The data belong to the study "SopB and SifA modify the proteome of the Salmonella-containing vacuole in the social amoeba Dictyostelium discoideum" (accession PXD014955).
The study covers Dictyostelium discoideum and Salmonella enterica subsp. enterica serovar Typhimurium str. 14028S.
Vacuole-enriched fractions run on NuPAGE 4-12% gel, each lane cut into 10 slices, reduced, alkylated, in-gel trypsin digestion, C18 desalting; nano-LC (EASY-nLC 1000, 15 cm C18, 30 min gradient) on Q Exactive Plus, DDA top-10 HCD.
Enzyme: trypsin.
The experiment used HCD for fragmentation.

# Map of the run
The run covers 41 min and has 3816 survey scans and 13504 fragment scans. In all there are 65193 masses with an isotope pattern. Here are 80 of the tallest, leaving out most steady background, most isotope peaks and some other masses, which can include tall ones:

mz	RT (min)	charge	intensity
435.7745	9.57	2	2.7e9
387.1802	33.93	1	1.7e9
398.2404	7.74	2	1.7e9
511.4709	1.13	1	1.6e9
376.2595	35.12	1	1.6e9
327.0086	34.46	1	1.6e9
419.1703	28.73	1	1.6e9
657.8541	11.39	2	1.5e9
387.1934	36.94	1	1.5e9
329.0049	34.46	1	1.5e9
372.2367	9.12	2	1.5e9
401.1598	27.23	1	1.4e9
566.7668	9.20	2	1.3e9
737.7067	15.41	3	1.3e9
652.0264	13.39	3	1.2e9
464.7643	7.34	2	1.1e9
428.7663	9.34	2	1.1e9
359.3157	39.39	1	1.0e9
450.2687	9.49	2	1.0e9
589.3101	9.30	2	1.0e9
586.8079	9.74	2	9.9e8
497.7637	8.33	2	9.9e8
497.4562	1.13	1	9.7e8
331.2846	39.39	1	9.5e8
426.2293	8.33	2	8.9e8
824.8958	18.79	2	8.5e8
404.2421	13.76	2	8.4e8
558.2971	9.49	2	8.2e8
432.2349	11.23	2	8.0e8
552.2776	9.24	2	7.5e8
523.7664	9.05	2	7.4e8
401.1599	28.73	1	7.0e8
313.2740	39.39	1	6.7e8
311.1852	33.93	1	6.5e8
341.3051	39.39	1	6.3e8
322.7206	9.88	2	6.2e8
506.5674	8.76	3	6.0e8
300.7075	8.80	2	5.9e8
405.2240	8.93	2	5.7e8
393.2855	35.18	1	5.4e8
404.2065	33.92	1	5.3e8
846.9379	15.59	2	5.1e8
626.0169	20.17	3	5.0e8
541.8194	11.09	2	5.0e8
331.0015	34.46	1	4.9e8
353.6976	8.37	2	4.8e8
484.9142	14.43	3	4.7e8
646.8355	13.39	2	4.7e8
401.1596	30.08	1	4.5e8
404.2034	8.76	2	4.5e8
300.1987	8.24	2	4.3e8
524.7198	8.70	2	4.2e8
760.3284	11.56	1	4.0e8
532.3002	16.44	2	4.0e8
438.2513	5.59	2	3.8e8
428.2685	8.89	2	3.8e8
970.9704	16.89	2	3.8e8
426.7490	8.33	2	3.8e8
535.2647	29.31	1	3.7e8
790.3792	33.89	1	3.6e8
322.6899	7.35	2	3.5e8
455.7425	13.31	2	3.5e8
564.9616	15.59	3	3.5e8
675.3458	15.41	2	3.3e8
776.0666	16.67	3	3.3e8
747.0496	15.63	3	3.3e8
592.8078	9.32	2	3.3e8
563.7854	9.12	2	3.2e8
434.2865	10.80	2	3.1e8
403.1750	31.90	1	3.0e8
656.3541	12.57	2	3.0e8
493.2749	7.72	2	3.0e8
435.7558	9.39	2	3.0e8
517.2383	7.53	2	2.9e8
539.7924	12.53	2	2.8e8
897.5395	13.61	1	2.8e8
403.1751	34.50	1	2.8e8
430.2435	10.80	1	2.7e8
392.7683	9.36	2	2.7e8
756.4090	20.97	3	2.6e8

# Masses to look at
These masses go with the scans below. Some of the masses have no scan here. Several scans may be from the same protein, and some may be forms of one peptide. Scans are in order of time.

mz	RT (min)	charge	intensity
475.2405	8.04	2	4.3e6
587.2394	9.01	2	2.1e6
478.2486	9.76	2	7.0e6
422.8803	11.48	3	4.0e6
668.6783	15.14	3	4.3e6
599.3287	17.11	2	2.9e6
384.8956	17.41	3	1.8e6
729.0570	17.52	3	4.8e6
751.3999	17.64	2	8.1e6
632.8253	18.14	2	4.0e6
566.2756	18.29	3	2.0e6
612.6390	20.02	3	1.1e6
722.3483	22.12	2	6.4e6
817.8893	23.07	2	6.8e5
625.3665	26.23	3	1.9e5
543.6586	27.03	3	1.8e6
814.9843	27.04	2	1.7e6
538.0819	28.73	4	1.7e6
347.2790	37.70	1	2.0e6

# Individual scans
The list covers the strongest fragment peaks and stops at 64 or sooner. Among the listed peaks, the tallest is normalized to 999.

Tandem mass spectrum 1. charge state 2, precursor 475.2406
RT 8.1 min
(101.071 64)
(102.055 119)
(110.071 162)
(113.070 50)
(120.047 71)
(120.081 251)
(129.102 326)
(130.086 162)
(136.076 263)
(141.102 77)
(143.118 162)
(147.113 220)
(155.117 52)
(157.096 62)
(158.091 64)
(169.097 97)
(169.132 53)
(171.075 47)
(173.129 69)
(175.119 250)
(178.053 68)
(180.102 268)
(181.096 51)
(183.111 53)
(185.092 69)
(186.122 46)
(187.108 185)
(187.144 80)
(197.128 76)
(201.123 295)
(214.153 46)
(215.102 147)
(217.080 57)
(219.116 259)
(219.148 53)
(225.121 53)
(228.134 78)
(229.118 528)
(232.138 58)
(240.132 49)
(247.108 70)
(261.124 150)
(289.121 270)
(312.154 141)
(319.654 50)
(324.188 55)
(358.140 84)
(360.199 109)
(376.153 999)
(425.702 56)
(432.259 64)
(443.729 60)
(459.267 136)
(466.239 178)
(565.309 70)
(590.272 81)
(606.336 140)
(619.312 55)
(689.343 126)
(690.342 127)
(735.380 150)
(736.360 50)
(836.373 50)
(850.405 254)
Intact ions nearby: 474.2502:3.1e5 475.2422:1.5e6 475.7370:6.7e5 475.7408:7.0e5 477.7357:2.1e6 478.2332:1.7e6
Annotated peaks: 101.071 is Imm-Q | 102.055 is Imm-E | 120.081 is Imm-F | 158.091 is y1-NH3+ | 175.119 is y1+ | 187.108 is a2+ | 215.102 is b2+ | 232.138 is y2+ | 360.199 is y3+ | 425.702 is y7++ | 459.267 is y4+ | 466.239 is precursor-H2O++ | 606.336 is y5+ | 735.380 is y6+ | 850.405 is y7+
Peptide: VDEFVQGR
Reliability: almost certain

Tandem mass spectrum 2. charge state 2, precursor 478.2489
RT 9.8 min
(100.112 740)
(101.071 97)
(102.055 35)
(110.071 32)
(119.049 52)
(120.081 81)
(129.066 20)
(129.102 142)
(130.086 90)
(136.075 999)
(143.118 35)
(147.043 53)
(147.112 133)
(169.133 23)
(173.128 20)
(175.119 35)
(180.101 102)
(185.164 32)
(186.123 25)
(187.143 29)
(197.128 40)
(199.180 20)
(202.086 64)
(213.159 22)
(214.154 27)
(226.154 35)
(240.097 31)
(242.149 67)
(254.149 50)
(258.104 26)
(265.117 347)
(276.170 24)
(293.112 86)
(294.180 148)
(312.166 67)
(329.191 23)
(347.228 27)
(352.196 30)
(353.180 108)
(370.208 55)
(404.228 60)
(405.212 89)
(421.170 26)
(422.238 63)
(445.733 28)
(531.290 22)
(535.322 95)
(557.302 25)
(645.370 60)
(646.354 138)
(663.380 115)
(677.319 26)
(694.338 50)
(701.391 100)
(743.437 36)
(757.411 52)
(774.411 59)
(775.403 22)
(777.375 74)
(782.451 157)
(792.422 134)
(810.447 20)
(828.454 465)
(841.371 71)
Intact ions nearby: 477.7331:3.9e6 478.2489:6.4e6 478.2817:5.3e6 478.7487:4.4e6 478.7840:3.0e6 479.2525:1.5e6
Annotated peaks: 101.071 is Imm-Q | 102.055 is Imm-E | 120.081 is Imm-F | 129.102 is y1-H2O+ | 130.086 is y1-NH3+ | 136.075 is Imm-Y | 147.112 is y1+ | 214.154 is int(QL-CO) | 242.149 is int(QL) | 265.117 is a2+ | 276.170 is y2-H2O+ | 293.112 is b2+ | 294.180 is y2+ | 370.208 is int(QLQ) | 404.228 is y3-H2O+ | 405.212 is y3-NH3+ | 421.170 is b3+ | 422.238 is y3+ | 535.322 is y4+ | 646.354 is y5-NH3+ | 663.380 is y5+ | 774.411 is y6-H2O+ | 775.403 is y6-NH3+ | 792.422 is y6+
Peptide: YEQLQFK
Reliability: almost certain

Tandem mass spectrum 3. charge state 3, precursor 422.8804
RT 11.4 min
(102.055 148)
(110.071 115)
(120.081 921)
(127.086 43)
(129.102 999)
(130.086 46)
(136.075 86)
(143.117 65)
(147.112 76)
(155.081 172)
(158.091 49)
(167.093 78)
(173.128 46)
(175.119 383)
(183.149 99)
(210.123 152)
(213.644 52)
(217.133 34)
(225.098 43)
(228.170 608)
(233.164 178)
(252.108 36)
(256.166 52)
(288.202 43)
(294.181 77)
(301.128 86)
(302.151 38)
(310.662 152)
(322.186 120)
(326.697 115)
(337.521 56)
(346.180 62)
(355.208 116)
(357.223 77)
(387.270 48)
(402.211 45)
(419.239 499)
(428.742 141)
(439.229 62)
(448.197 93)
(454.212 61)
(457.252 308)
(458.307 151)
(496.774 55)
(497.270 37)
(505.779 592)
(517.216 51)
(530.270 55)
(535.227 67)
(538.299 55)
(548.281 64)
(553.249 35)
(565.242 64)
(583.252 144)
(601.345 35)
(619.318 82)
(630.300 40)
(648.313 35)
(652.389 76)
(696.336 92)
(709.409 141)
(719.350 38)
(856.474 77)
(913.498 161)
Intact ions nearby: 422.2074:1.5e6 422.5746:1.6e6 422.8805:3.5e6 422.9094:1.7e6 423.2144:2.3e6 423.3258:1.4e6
Annotated peaks: 102.055 is Imm-E | 110.071 is Imm-H | 120.081 is Imm-F | 136.075 is Imm-Y | 158.091 is y1-NH3+ | 175.119 is y1+ | 210.123 is y3++ | 322.186 is y2+ | 402.211 is y3-NH3+ | 419.239 is y3+ | 448.197 is b3+ | 517.216 is b4-H2O+ | 530.270 is y4-H2O+ | 535.227 is b4+ | 548.281 is y4+ | 619.318 is y5+ | 630.300 is b5-H2O+ | 648.313 is b5+ | 719.350 is b6+
Peptide: FYHSIAEPFR
Reliability: almost certain

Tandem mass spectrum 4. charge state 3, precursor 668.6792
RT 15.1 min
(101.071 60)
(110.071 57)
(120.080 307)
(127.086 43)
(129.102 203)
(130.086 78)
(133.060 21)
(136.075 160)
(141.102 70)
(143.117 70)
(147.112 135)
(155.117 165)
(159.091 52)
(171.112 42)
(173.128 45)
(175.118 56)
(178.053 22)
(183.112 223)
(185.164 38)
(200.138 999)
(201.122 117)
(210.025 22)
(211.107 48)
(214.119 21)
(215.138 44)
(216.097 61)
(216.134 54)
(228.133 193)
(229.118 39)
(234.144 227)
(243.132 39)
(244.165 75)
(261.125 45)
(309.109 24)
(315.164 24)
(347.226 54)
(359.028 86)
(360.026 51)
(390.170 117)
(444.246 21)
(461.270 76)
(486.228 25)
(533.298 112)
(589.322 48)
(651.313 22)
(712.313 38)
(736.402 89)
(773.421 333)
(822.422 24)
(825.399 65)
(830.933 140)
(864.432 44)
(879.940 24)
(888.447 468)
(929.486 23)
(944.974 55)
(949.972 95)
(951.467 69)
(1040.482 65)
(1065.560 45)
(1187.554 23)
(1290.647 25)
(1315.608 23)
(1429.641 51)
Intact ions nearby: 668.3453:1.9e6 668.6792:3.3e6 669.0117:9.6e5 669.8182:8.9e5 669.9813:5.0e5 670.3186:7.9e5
Annotated peaks: 101.071 is Imm-Q | 120.080 is Imm-F | 129.102 is y1-H2O+ | 130.086 is y1-NH3+ | 147.112 is y1+ | 173.128 is int(IS-CO) | 183.112 is int(IS-H2O) | 200.138 is a2+ | 201.122 is int(IS) | 211.107 is b2-NH3+ | 215.138 is int(EI-CO) | 216.097 is int(SQ) | 216.134 is y2-H2O+ | 228.133 is b2+ | 229.118 is int(LD) | 234.144 is y2+ | 243.132 is int(EI) | 315.164 is a3+ | 347.226 is y3+ | 444.246 is y4-NH3+ | 461.270 is y4+ | 486.228 is int(DDVR) | 589.322 is y5+ | 736.402 is y6+ | 773.421 is y13++ | 822.422 is y14-NH3++ | 830.933 is y14++ | 879.940 is y15-NH3++ | 888.447 is y15++
Peptide: NLDDVRPEISQFQNISK isolated at M+1
Reliability: almost certain

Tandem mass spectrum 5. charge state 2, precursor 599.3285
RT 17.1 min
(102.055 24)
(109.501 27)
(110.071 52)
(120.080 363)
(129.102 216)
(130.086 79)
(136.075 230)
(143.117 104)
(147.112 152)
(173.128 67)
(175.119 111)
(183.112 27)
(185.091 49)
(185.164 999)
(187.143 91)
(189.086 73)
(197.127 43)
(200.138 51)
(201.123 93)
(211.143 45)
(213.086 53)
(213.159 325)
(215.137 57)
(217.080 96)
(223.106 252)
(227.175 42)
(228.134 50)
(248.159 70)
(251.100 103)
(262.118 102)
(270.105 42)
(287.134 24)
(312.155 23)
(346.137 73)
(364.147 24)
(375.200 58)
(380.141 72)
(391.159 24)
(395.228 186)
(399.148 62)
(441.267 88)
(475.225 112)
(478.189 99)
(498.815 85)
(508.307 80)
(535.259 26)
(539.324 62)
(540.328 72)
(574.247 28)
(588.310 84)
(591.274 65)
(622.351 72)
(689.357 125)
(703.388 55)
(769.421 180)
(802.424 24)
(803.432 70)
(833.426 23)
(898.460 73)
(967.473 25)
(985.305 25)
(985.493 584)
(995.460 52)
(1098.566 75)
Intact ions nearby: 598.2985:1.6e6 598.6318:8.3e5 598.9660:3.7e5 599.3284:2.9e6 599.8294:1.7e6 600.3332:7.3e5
Annotated peaks: 102.055 is Imm-E | 120.080 is Imm-F | 129.102 is y1-H2O+ | 130.086 is y1-NH3+ | 147.112 is y1+ | 173.128 is int(LS-CO) | 183.112 is int(LS-H2O) | 185.164 is a2+ | 189.086 is int(SE-CO) | 200.138 is int(NI-CO) | 201.123 is int(LS) | 213.159 is b2+ | 217.080 is int(SE) | 228.134 is int(NI) | 248.159 is y2+ | 262.118 is int(FN) | 346.137 is int(SEF-H2O) | 364.147 is int(SEF) | 375.200 is int(FNI) | 391.159 is int(EFN) | 395.228 is y3+ | 478.189 is int(SEFN) | 508.307 is y4+ | 622.351 is y5+ | 769.421 is y6+ | 803.432 is b7+ | 898.460 is y7+ | 967.473 is y8-H2O+ | 985.493 is y8+ | 1098.566 is y9+
Peptide: VLSEFNIFTK
Reliability: almost certain

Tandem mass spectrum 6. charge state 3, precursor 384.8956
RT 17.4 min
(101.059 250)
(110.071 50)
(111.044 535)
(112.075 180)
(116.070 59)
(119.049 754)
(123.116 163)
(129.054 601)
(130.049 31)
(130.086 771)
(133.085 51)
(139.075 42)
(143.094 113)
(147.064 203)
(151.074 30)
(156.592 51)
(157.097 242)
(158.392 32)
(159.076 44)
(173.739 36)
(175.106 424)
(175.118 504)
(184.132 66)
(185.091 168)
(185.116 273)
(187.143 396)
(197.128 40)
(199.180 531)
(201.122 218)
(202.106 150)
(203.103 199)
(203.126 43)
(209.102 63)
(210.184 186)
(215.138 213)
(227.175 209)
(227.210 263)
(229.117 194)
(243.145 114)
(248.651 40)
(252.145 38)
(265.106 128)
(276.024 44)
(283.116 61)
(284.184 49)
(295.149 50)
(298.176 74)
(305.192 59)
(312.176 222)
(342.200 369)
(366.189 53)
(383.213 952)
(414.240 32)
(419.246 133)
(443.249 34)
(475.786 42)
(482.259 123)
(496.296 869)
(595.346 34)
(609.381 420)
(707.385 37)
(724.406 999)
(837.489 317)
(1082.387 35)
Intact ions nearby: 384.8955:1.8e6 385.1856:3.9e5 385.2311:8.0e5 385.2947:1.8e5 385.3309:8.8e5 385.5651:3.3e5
Annotated peaks: 110.071 is Imm-H | 156.592 is y2++ | 175.106 is a2+ | 175.118 is y1+ | 185.091 is b2-H2O+ | 187.143 is int(TL-CO) | 197.128 is int(TL-H2O) | 199.180 is int(LL-CO) | 201.122 is int(LD-CO) | 203.103 is b2+ | 209.102 is int(AH) | 215.138 is int(TL) | 227.175 is int(LL) | 229.117 is int(LD) | 248.651 is y4++ | 295.149 is y2-NH3+ | 298.176 is b3-H2O+ | 305.192 is y5++ | 312.176 is y2+ | 342.200 is int(LLD) | 366.189 is y3-NH3+ | 383.213 is y3+ | 419.246 is y7++ | 443.249 is int(TLLD) | 475.786 is y8++ | 496.296 is y4+ | 609.381 is y5+ | 707.385 is y6-NH3+ | 724.406 is y6+ | 837.489 is y7+
Peptide: TTLLDILAHR
Reliability: almost certain

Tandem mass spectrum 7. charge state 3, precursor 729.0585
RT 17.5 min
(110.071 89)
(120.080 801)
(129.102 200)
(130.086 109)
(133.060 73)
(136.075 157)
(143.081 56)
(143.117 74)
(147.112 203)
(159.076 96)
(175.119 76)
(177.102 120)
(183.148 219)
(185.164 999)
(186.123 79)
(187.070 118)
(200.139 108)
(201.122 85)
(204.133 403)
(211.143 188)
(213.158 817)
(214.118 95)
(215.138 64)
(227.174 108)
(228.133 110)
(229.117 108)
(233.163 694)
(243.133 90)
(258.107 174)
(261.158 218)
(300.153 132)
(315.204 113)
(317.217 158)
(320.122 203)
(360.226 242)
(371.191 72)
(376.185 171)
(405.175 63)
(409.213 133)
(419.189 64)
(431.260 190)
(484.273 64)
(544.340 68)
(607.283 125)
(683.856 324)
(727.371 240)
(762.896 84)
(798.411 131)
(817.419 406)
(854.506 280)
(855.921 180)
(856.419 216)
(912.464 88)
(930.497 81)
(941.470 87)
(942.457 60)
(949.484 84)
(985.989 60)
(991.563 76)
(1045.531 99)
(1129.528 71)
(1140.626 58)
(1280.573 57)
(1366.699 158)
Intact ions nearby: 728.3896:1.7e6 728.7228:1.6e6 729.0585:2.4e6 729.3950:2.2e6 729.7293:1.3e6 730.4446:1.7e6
Annotated peaks: 110.071 is Imm-H | 120.080 is Imm-F | 129.102 is y1-H2O+ | 130.086 is y1-NH3+ | 136.075 is Imm-Y | 143.081 is int(AA) | 147.112 is y1+ | 159.076 is int(AS) | 185.164 is a2+ | 186.123 is y2-H2O+ | 187.070 is int(DA) | 200.139 is int(IN-CO) | 201.122 is int(ID-CO) | 204.133 is y2+ | 213.158 is b2+ | 214.118 is int(NV) | 228.133 is int(IN) | 229.117 is int(ID) | 233.163 is int(IF-CO) | 258.107 is int(DAA) | 261.158 is int(IF) | 300.153 is int(IDA) | 317.217 is y3+ | 360.226 is b3+ | 371.191 is int(IDAA) | 376.185 is int(FID) | 419.189 is int(ASPY) | 431.260 is y4+ | 544.340 is y5+ | 683.856 is y12++ | 727.371 is y13++ | 762.896 is y14++ | 798.411 is y15++ | 854.506 is y8+ | 855.921 is y16++ | 856.419 is y16++ isotope | 912.464 is y17++ | 985.989 is y18++ | 991.563 is y9+ | 1366.699 is y12+
Peptide: VIFIDAASPYDHPNVINIGK isolated at M+2
Reliability: almost certain

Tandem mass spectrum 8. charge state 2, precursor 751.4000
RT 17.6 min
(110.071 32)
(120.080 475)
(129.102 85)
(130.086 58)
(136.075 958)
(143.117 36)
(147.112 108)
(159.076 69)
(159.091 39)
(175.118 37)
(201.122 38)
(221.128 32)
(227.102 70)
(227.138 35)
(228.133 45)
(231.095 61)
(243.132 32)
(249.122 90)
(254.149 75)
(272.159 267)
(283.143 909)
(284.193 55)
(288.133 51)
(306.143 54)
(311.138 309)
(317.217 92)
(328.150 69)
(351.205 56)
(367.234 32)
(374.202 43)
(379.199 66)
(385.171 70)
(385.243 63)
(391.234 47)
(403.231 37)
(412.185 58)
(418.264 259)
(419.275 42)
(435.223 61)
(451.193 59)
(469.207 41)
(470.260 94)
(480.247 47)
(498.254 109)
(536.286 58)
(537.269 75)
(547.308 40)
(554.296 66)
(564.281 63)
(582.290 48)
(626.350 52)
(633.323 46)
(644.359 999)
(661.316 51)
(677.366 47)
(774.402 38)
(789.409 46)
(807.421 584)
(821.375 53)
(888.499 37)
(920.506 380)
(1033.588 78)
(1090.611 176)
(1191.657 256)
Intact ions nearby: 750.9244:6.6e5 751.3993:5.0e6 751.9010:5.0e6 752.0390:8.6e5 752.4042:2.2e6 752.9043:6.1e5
Annotated peaks: 120.080 is Imm-F | 129.102 is y1-H2O+ | 130.086 is y1-NH3+ | 136.075 is Imm-Y | 147.112 is y1+ | 159.076 is int(TG) | 221.128 is int(FT-CO) | 227.102 is int(PE) | 231.095 is int(ET) | 249.122 is int(FT) | 254.149 is int(TGL-H2O) | 272.159 is int(TGL) | 283.143 is a2+ | 284.193 is int(GLL) | 288.133 is int(FTG-H2O) | 306.143 is int(FTG) | 311.138 is b2+ | 317.217 is y3+ | 328.150 is int(PET) | 385.171 is int(PETG) | 385.243 is int(TGLL) | 412.185 is b3+ | 418.264 is y4+ | 451.193 is b4-H2O+ | 469.207 is b4+ | 498.254 is int(PETGI) | 547.308 is y5+ | 554.296 is a5+ | 564.281 is b5-H2O+ | 582.290 is b5+ | 626.350 is y6-H2O+ | 644.359 is y6+ | 677.366 is b6-H2O+ | 789.409 is y7-H2O+ | 807.421 is y7+ | 920.506 is y8+ | 1033.588 is y9+ | 1090.611 is y10+ | 1191.657 is y11+
Peptide: YFTGLLYPETGIK
Reliability: almost certain

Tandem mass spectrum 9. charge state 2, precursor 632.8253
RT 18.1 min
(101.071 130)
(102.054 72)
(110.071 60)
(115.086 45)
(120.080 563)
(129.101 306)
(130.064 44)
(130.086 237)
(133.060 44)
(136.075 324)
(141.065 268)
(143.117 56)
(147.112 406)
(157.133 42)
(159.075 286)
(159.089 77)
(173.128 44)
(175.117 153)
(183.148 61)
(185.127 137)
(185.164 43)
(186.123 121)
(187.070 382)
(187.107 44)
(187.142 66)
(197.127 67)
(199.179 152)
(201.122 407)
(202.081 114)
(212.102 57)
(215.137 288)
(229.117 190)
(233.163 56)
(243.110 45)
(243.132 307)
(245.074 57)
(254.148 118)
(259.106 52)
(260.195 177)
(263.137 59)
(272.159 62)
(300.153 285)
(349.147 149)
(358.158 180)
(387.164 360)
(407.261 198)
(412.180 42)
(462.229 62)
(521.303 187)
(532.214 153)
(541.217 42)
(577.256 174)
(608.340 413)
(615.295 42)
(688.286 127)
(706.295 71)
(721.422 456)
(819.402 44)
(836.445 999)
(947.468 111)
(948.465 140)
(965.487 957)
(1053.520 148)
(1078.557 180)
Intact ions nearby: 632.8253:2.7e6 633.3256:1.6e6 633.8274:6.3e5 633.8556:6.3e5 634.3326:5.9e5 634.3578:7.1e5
Annotated peaks: 102.054 is Imm-E | 120.080 is Imm-F | 129.101 is y1-H2O+ | 130.086 is y1-NH3+ | 147.112 is y1+ | 159.075 is a2+ | 173.128 is int(LS-CO) | 187.070 is b2+ | 201.122 is int(LS) | 202.081 is int(SN) | 215.137 is int(IE-CO) | 229.117 is int(DI) | 243.132 is int(IE) | 245.074 is int(ED) | 260.195 is y2+ | 272.159 is a3+ | 300.153 is b3+ | 349.147 is int(SNF) | 358.158 is int(DIE) | 407.261 is y3+ | 462.229 is int(LSNF) | 521.303 is y4+ | 608.340 is y5+ | 721.422 is y6+ | 836.445 is y7+ | 947.468 is y8-H2O+ | 948.465 is y8-NH3+ | 965.487 is y8+ | 1078.557 is y9+
Peptide: ADIEDLSNFIK
Reliability: almost certain

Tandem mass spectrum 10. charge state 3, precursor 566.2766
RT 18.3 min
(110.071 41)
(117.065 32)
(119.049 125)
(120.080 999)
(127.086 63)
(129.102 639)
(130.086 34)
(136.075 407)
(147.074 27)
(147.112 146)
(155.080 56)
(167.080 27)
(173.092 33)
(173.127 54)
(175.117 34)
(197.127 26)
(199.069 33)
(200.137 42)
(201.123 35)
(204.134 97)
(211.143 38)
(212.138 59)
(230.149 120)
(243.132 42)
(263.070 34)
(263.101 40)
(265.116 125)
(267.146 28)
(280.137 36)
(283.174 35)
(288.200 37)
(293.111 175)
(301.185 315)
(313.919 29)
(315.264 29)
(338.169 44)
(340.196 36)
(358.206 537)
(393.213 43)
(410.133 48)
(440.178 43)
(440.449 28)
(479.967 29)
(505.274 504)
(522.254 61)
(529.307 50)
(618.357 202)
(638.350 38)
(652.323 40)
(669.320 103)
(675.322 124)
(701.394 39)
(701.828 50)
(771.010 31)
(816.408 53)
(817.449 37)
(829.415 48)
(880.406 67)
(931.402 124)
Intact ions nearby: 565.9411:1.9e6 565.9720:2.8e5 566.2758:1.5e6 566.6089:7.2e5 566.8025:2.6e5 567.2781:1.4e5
Annotated peaks: 120.080 is Imm-F | 127.086 is int(GP-CO) | 129.102 is y1-H2O+ | 130.086 is y1-NH3+ | 136.075 is Imm-Y | 147.112 is y1+ | 155.080 is int(GP) | 204.134 is y2+ | 212.138 is b2-H2O+ | 230.149 is b2+ | 263.070 is int(DM(ox)) | 263.101 is int(FD) | 265.116 is int(YE-CO) | 283.174 is y3-H2O+ | 293.111 is int(YE) | 301.185 is y3+ | 340.196 is y4-H2O+ | 358.206 is y4+ | 393.213 is b3+ | 410.133 is int(FDM(ox)) | 440.178 is int(YEF) | 505.274 is y5+ | 522.254 is b4+ | 618.357 is y6+ | 669.320 is b5+ | 701.394 is y7-CH4SO+
Peptide: TKYEFFDM(ox)LFGPGK isolated at M+1
Reliability: almost certain

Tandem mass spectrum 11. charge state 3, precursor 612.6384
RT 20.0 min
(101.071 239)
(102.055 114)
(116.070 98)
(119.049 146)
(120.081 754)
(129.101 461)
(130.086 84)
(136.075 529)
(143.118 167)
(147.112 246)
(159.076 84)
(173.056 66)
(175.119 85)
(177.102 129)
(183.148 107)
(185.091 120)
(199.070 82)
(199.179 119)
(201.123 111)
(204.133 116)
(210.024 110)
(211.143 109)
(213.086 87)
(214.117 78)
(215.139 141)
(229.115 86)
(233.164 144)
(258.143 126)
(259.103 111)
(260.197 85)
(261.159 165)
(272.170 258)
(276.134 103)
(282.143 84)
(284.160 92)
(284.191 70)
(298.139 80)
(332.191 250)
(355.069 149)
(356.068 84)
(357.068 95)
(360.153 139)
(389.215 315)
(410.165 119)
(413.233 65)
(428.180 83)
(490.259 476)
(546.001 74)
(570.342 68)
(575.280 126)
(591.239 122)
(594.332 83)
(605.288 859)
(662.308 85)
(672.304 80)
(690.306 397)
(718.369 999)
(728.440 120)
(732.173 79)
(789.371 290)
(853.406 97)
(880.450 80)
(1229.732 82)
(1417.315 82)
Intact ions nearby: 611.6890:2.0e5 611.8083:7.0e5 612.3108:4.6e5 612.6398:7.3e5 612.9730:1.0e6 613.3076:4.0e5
Annotated peaks: 101.071 is Imm-Q | 129.101 is y1-H2O+ | 130.086 is y1-NH3+ | 136.075 is Imm-Y | 147.112 is y1+ | 159.076 is int(SA) | 185.091 is a2+ | 201.123 is int(LD-CO) | 213.086 is b2+ | 215.139 is int(TI) | 229.115 is int(LD) | 258.143 is y2-NH3+ | 332.191 is y3+ | 410.165 is b4-H2O+ | 428.180 is b4+ | 490.259 is y5+ | 575.280 is int(PNTYV) | 591.239 is b5+ | 605.288 is y6+ | 662.308 is a6+ | 690.306 is b6+ | 718.369 is y7+ | 789.371 is b7+
Peptide: DPNTYVVDTILDSAGQK
Reliability: almost certain

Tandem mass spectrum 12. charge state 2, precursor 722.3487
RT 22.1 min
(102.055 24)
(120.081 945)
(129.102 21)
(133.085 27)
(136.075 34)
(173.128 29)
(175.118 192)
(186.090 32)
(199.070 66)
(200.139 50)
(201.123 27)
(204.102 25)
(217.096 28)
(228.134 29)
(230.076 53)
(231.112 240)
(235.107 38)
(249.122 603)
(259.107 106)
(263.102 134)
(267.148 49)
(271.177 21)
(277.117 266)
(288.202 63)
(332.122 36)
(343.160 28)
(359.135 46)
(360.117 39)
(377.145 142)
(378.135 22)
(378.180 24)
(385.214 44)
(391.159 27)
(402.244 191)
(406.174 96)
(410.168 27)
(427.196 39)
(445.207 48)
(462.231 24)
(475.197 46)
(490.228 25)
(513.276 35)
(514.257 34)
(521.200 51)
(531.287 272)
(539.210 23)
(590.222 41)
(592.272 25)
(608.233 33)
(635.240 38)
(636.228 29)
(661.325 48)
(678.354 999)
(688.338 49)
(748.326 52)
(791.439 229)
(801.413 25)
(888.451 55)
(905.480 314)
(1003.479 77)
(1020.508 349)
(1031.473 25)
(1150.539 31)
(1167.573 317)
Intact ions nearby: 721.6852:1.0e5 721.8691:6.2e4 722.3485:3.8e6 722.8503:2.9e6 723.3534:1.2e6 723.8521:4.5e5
Annotated peaks: 102.055 is a1+ | 120.081 is Imm-F | 175.118 is y1+ | 200.139 is int(NI-CO) | 228.134 is int(NI) | 230.076 is int(DN) | 235.107 is int(FD-CO) | 249.122 is a2+ | 259.107 is b2-H2O+ | 263.102 is int(FD) | 271.177 is y2-NH3+ | 277.117 is b2+ | 288.202 is y2+ | 343.160 is int(DNI) | 377.145 is int(FDN) | 385.214 is y3-NH3+ | 391.159 is int(FEN) | 402.244 is y3+ | 406.174 is b3-H2O+ | 410.168 is int(FFD) | 490.228 is int(FDNI) | 513.276 is y4-H2O+ | 514.257 is y4-NH3+ | 521.200 is b4-H2O+ | 531.287 is y4+ | 539.210 is b4+ | 635.240 is b5-H2O+ | 636.228 is b5-NH3+ | 661.325 is y5-NH3+ | 678.354 is y5+ | 748.326 is b6-H2O+ | 791.439 is y6+ | 888.451 is y7-NH3+ | 905.480 is y7+ | 1003.479 is y8-NH3+ | 1020.508 is y8+ | 1150.539 is y9-NH3+ | 1167.573 is y9+
Peptide: EFFDNIFENLR
Reliability: almost certain

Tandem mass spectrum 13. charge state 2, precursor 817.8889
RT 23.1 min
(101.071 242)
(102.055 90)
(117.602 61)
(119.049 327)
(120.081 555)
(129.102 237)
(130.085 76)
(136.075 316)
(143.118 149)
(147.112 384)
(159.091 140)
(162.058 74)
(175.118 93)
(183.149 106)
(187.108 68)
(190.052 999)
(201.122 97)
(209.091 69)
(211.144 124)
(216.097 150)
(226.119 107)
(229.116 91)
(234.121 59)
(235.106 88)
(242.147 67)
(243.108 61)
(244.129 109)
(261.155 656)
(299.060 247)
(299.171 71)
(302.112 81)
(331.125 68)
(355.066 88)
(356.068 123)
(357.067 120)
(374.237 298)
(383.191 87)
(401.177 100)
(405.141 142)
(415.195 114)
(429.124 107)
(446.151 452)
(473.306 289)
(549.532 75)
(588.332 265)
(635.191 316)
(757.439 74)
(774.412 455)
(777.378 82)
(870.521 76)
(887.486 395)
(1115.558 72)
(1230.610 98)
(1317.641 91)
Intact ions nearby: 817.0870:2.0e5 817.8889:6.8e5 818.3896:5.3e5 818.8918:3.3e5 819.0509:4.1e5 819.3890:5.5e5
Annotated peaks: 101.071 is Imm-Q | 129.102 is y1-H2O+ | 130.085 is y1-NH3+ | 147.112 is y1+ | 159.091 is Imm-W | 162.058 is a1+ | 190.052 is b1+ | 201.122 is int(DI-CO) | 216.097 is int(QS) | 229.116 is int(DI) | 244.129 is y2-NH3+ | 261.155 is y2+ | 302.112 is int(WD) | 331.125 is int(QSD) | 374.237 is y3+ | 401.177 is int(WDV) | 405.141 is b3+ | 415.195 is int(IWD) | 446.151 is int(QSDD) | 473.306 is y4+ | 588.332 is y5+ | 635.191 is b5+ | 774.412 is y6+ | 887.486 is y7+
Peptide: (ac)-M(ox)QSDDIIWDVINK
Reliability: almost certain

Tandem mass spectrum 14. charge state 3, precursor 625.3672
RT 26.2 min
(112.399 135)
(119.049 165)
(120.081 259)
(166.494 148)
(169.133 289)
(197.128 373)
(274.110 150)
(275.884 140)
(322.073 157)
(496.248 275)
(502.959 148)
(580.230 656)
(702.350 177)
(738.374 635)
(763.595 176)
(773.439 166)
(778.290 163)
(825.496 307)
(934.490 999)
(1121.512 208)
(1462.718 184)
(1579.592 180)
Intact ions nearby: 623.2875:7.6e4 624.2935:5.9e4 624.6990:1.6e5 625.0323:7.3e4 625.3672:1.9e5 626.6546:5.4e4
Annotated peaks: 120.081 is Imm-F | 169.133 is int(PV-CO) | 197.128 is int(PV) | 496.248 is y4+ | 738.374 is y6+ | 825.496 is b7+ | 934.490 is y8+
Peptide: DKLLIELLPVLESFSR isolated at M+2
Reliability: highly likely

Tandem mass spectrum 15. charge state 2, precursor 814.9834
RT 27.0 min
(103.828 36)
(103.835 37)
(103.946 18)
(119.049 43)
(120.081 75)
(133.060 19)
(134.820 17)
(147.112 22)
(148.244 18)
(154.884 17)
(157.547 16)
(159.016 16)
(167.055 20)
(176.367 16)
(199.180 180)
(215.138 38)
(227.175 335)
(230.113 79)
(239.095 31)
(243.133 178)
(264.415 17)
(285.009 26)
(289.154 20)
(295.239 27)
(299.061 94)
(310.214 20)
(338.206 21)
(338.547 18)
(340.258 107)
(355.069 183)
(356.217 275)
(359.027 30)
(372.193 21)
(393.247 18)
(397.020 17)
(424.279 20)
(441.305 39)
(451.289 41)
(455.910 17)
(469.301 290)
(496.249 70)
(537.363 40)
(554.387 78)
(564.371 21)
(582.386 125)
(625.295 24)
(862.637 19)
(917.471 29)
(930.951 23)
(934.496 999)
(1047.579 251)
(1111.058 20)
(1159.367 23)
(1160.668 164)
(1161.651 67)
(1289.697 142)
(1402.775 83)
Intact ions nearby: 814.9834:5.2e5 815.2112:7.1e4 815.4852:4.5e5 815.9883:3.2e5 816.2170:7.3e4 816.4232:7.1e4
Annotated peaks: 120.081 is Imm-F | 199.180 is a2+ | 215.138 is int(IE-CO) | 227.175 is b2+ | 243.133 is int(IE) | 310.214 is int(LPV) | 338.206 is int(LIE-H2O) | 340.258 is b3+ | 356.217 is int(LIE) | 441.305 is a4+ | 451.289 is b4-H2O+ | 469.301 is b4+ | 496.249 is y4+ | 554.387 is a5+ | 564.371 is b5-H2O+ | 582.386 is b5+ | 625.295 is y5+ | 917.471 is y8-NH3+ | 934.496 is y8+ | 1047.579 is y9+ | 1160.668 is y10+ | 1289.697 is y11+
Peptide: LLIELLPVLESFSR
Reliability: almost certain

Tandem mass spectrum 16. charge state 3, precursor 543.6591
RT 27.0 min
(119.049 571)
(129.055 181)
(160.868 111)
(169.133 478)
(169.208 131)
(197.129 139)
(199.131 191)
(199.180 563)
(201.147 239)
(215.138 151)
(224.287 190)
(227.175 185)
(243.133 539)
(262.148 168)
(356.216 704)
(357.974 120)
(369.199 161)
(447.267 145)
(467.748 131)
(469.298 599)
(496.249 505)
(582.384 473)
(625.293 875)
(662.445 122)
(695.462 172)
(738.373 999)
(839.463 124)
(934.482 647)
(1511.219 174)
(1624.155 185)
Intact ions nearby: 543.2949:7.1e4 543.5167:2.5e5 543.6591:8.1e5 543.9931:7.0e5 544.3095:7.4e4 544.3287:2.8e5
The same neutral mass as scan 15, at another charge and at about the same time. Shared peaks include that scan's b2+, b4+, b5+, y4+, y5+ and y8+.
Annotated peaks: 169.133 is int(PV-CO) | 197.129 is int(PV) | 199.180 is a2+ | 215.138 is int(IE-CO) | 227.175 is b2+ | 243.133 is int(IE) | 262.148 is y2+ | 356.216 is int(LIE) | 467.748 is y8++ | 469.298 is b4+ | 496.249 is y4+ | 582.384 is b5+ | 625.293 is y5+ | 695.462 is b6+ | 738.373 is y6+ | 934.482 is y8+
Peptide: LLIELLPVLESFSR
Reliability: almost certain

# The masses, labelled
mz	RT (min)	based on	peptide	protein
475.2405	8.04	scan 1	VDEFVQGR	gnd
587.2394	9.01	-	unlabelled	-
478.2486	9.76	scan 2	YEQLQFK	timm50
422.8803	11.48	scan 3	FYHSIAEPFR	timm50
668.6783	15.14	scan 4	NLDDVRPEISQFQNISK isolated at M+1	timm50
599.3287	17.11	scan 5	VLSEFNIFTK	Uncharacterized protein (Q54VM1)
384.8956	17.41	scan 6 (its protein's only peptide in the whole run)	TTLLDILAHR	abcG1 (rests on one peptide)
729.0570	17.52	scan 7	VIFIDAASPYDHPNVINIGK isolated at M+2	timm50
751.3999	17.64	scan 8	YFTGLLYPETGIK	timm50
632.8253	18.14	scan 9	ADIEDLSNFIK	Uncharacterized protein (Q54VM1)
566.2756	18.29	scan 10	TKYEFFDM(ox)LFGPGK isolated at M+1	timm50
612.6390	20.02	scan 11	DPNTYVVDTILDSAGQK	gnd
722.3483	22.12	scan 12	EFFDNIFENLR	timm50
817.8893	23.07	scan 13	(ac)-M(ox)QSDDIIWDVINK	mak16l
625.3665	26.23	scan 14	DKLLIELLPVLESFSR isolated at M+2	timm50
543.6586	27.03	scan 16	LLIELLPVLESFSR	timm50
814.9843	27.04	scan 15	LLIELLPVLESFSR	timm50
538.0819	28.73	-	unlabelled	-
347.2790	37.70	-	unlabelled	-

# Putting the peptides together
- Scans 1 and 11: 2 peptides of 6-phosphogluconate dehydrogenase, decarboxylating (gnd, Q8TA03). These scans cover residues 41-48 and 250-266 of its 493 residues.
- Scans 2, 3, 4, 7, 8, 10, 12, 14, 15 and 16: 9 peptides of Mitochondrial import inner membrane translocase subunit tim50 (timm50, Q55C70). These scans cover residues 147-181, 249-255, 262-274, 293-312, 319-334 and 336-352 of its 374 residues.
- Scans 5 and 9: 2 peptides of Uncharacterized protein (DDB_G0280257, Q54VM1). These scans cover residues 239-249 and 289-298 of its 414 residues.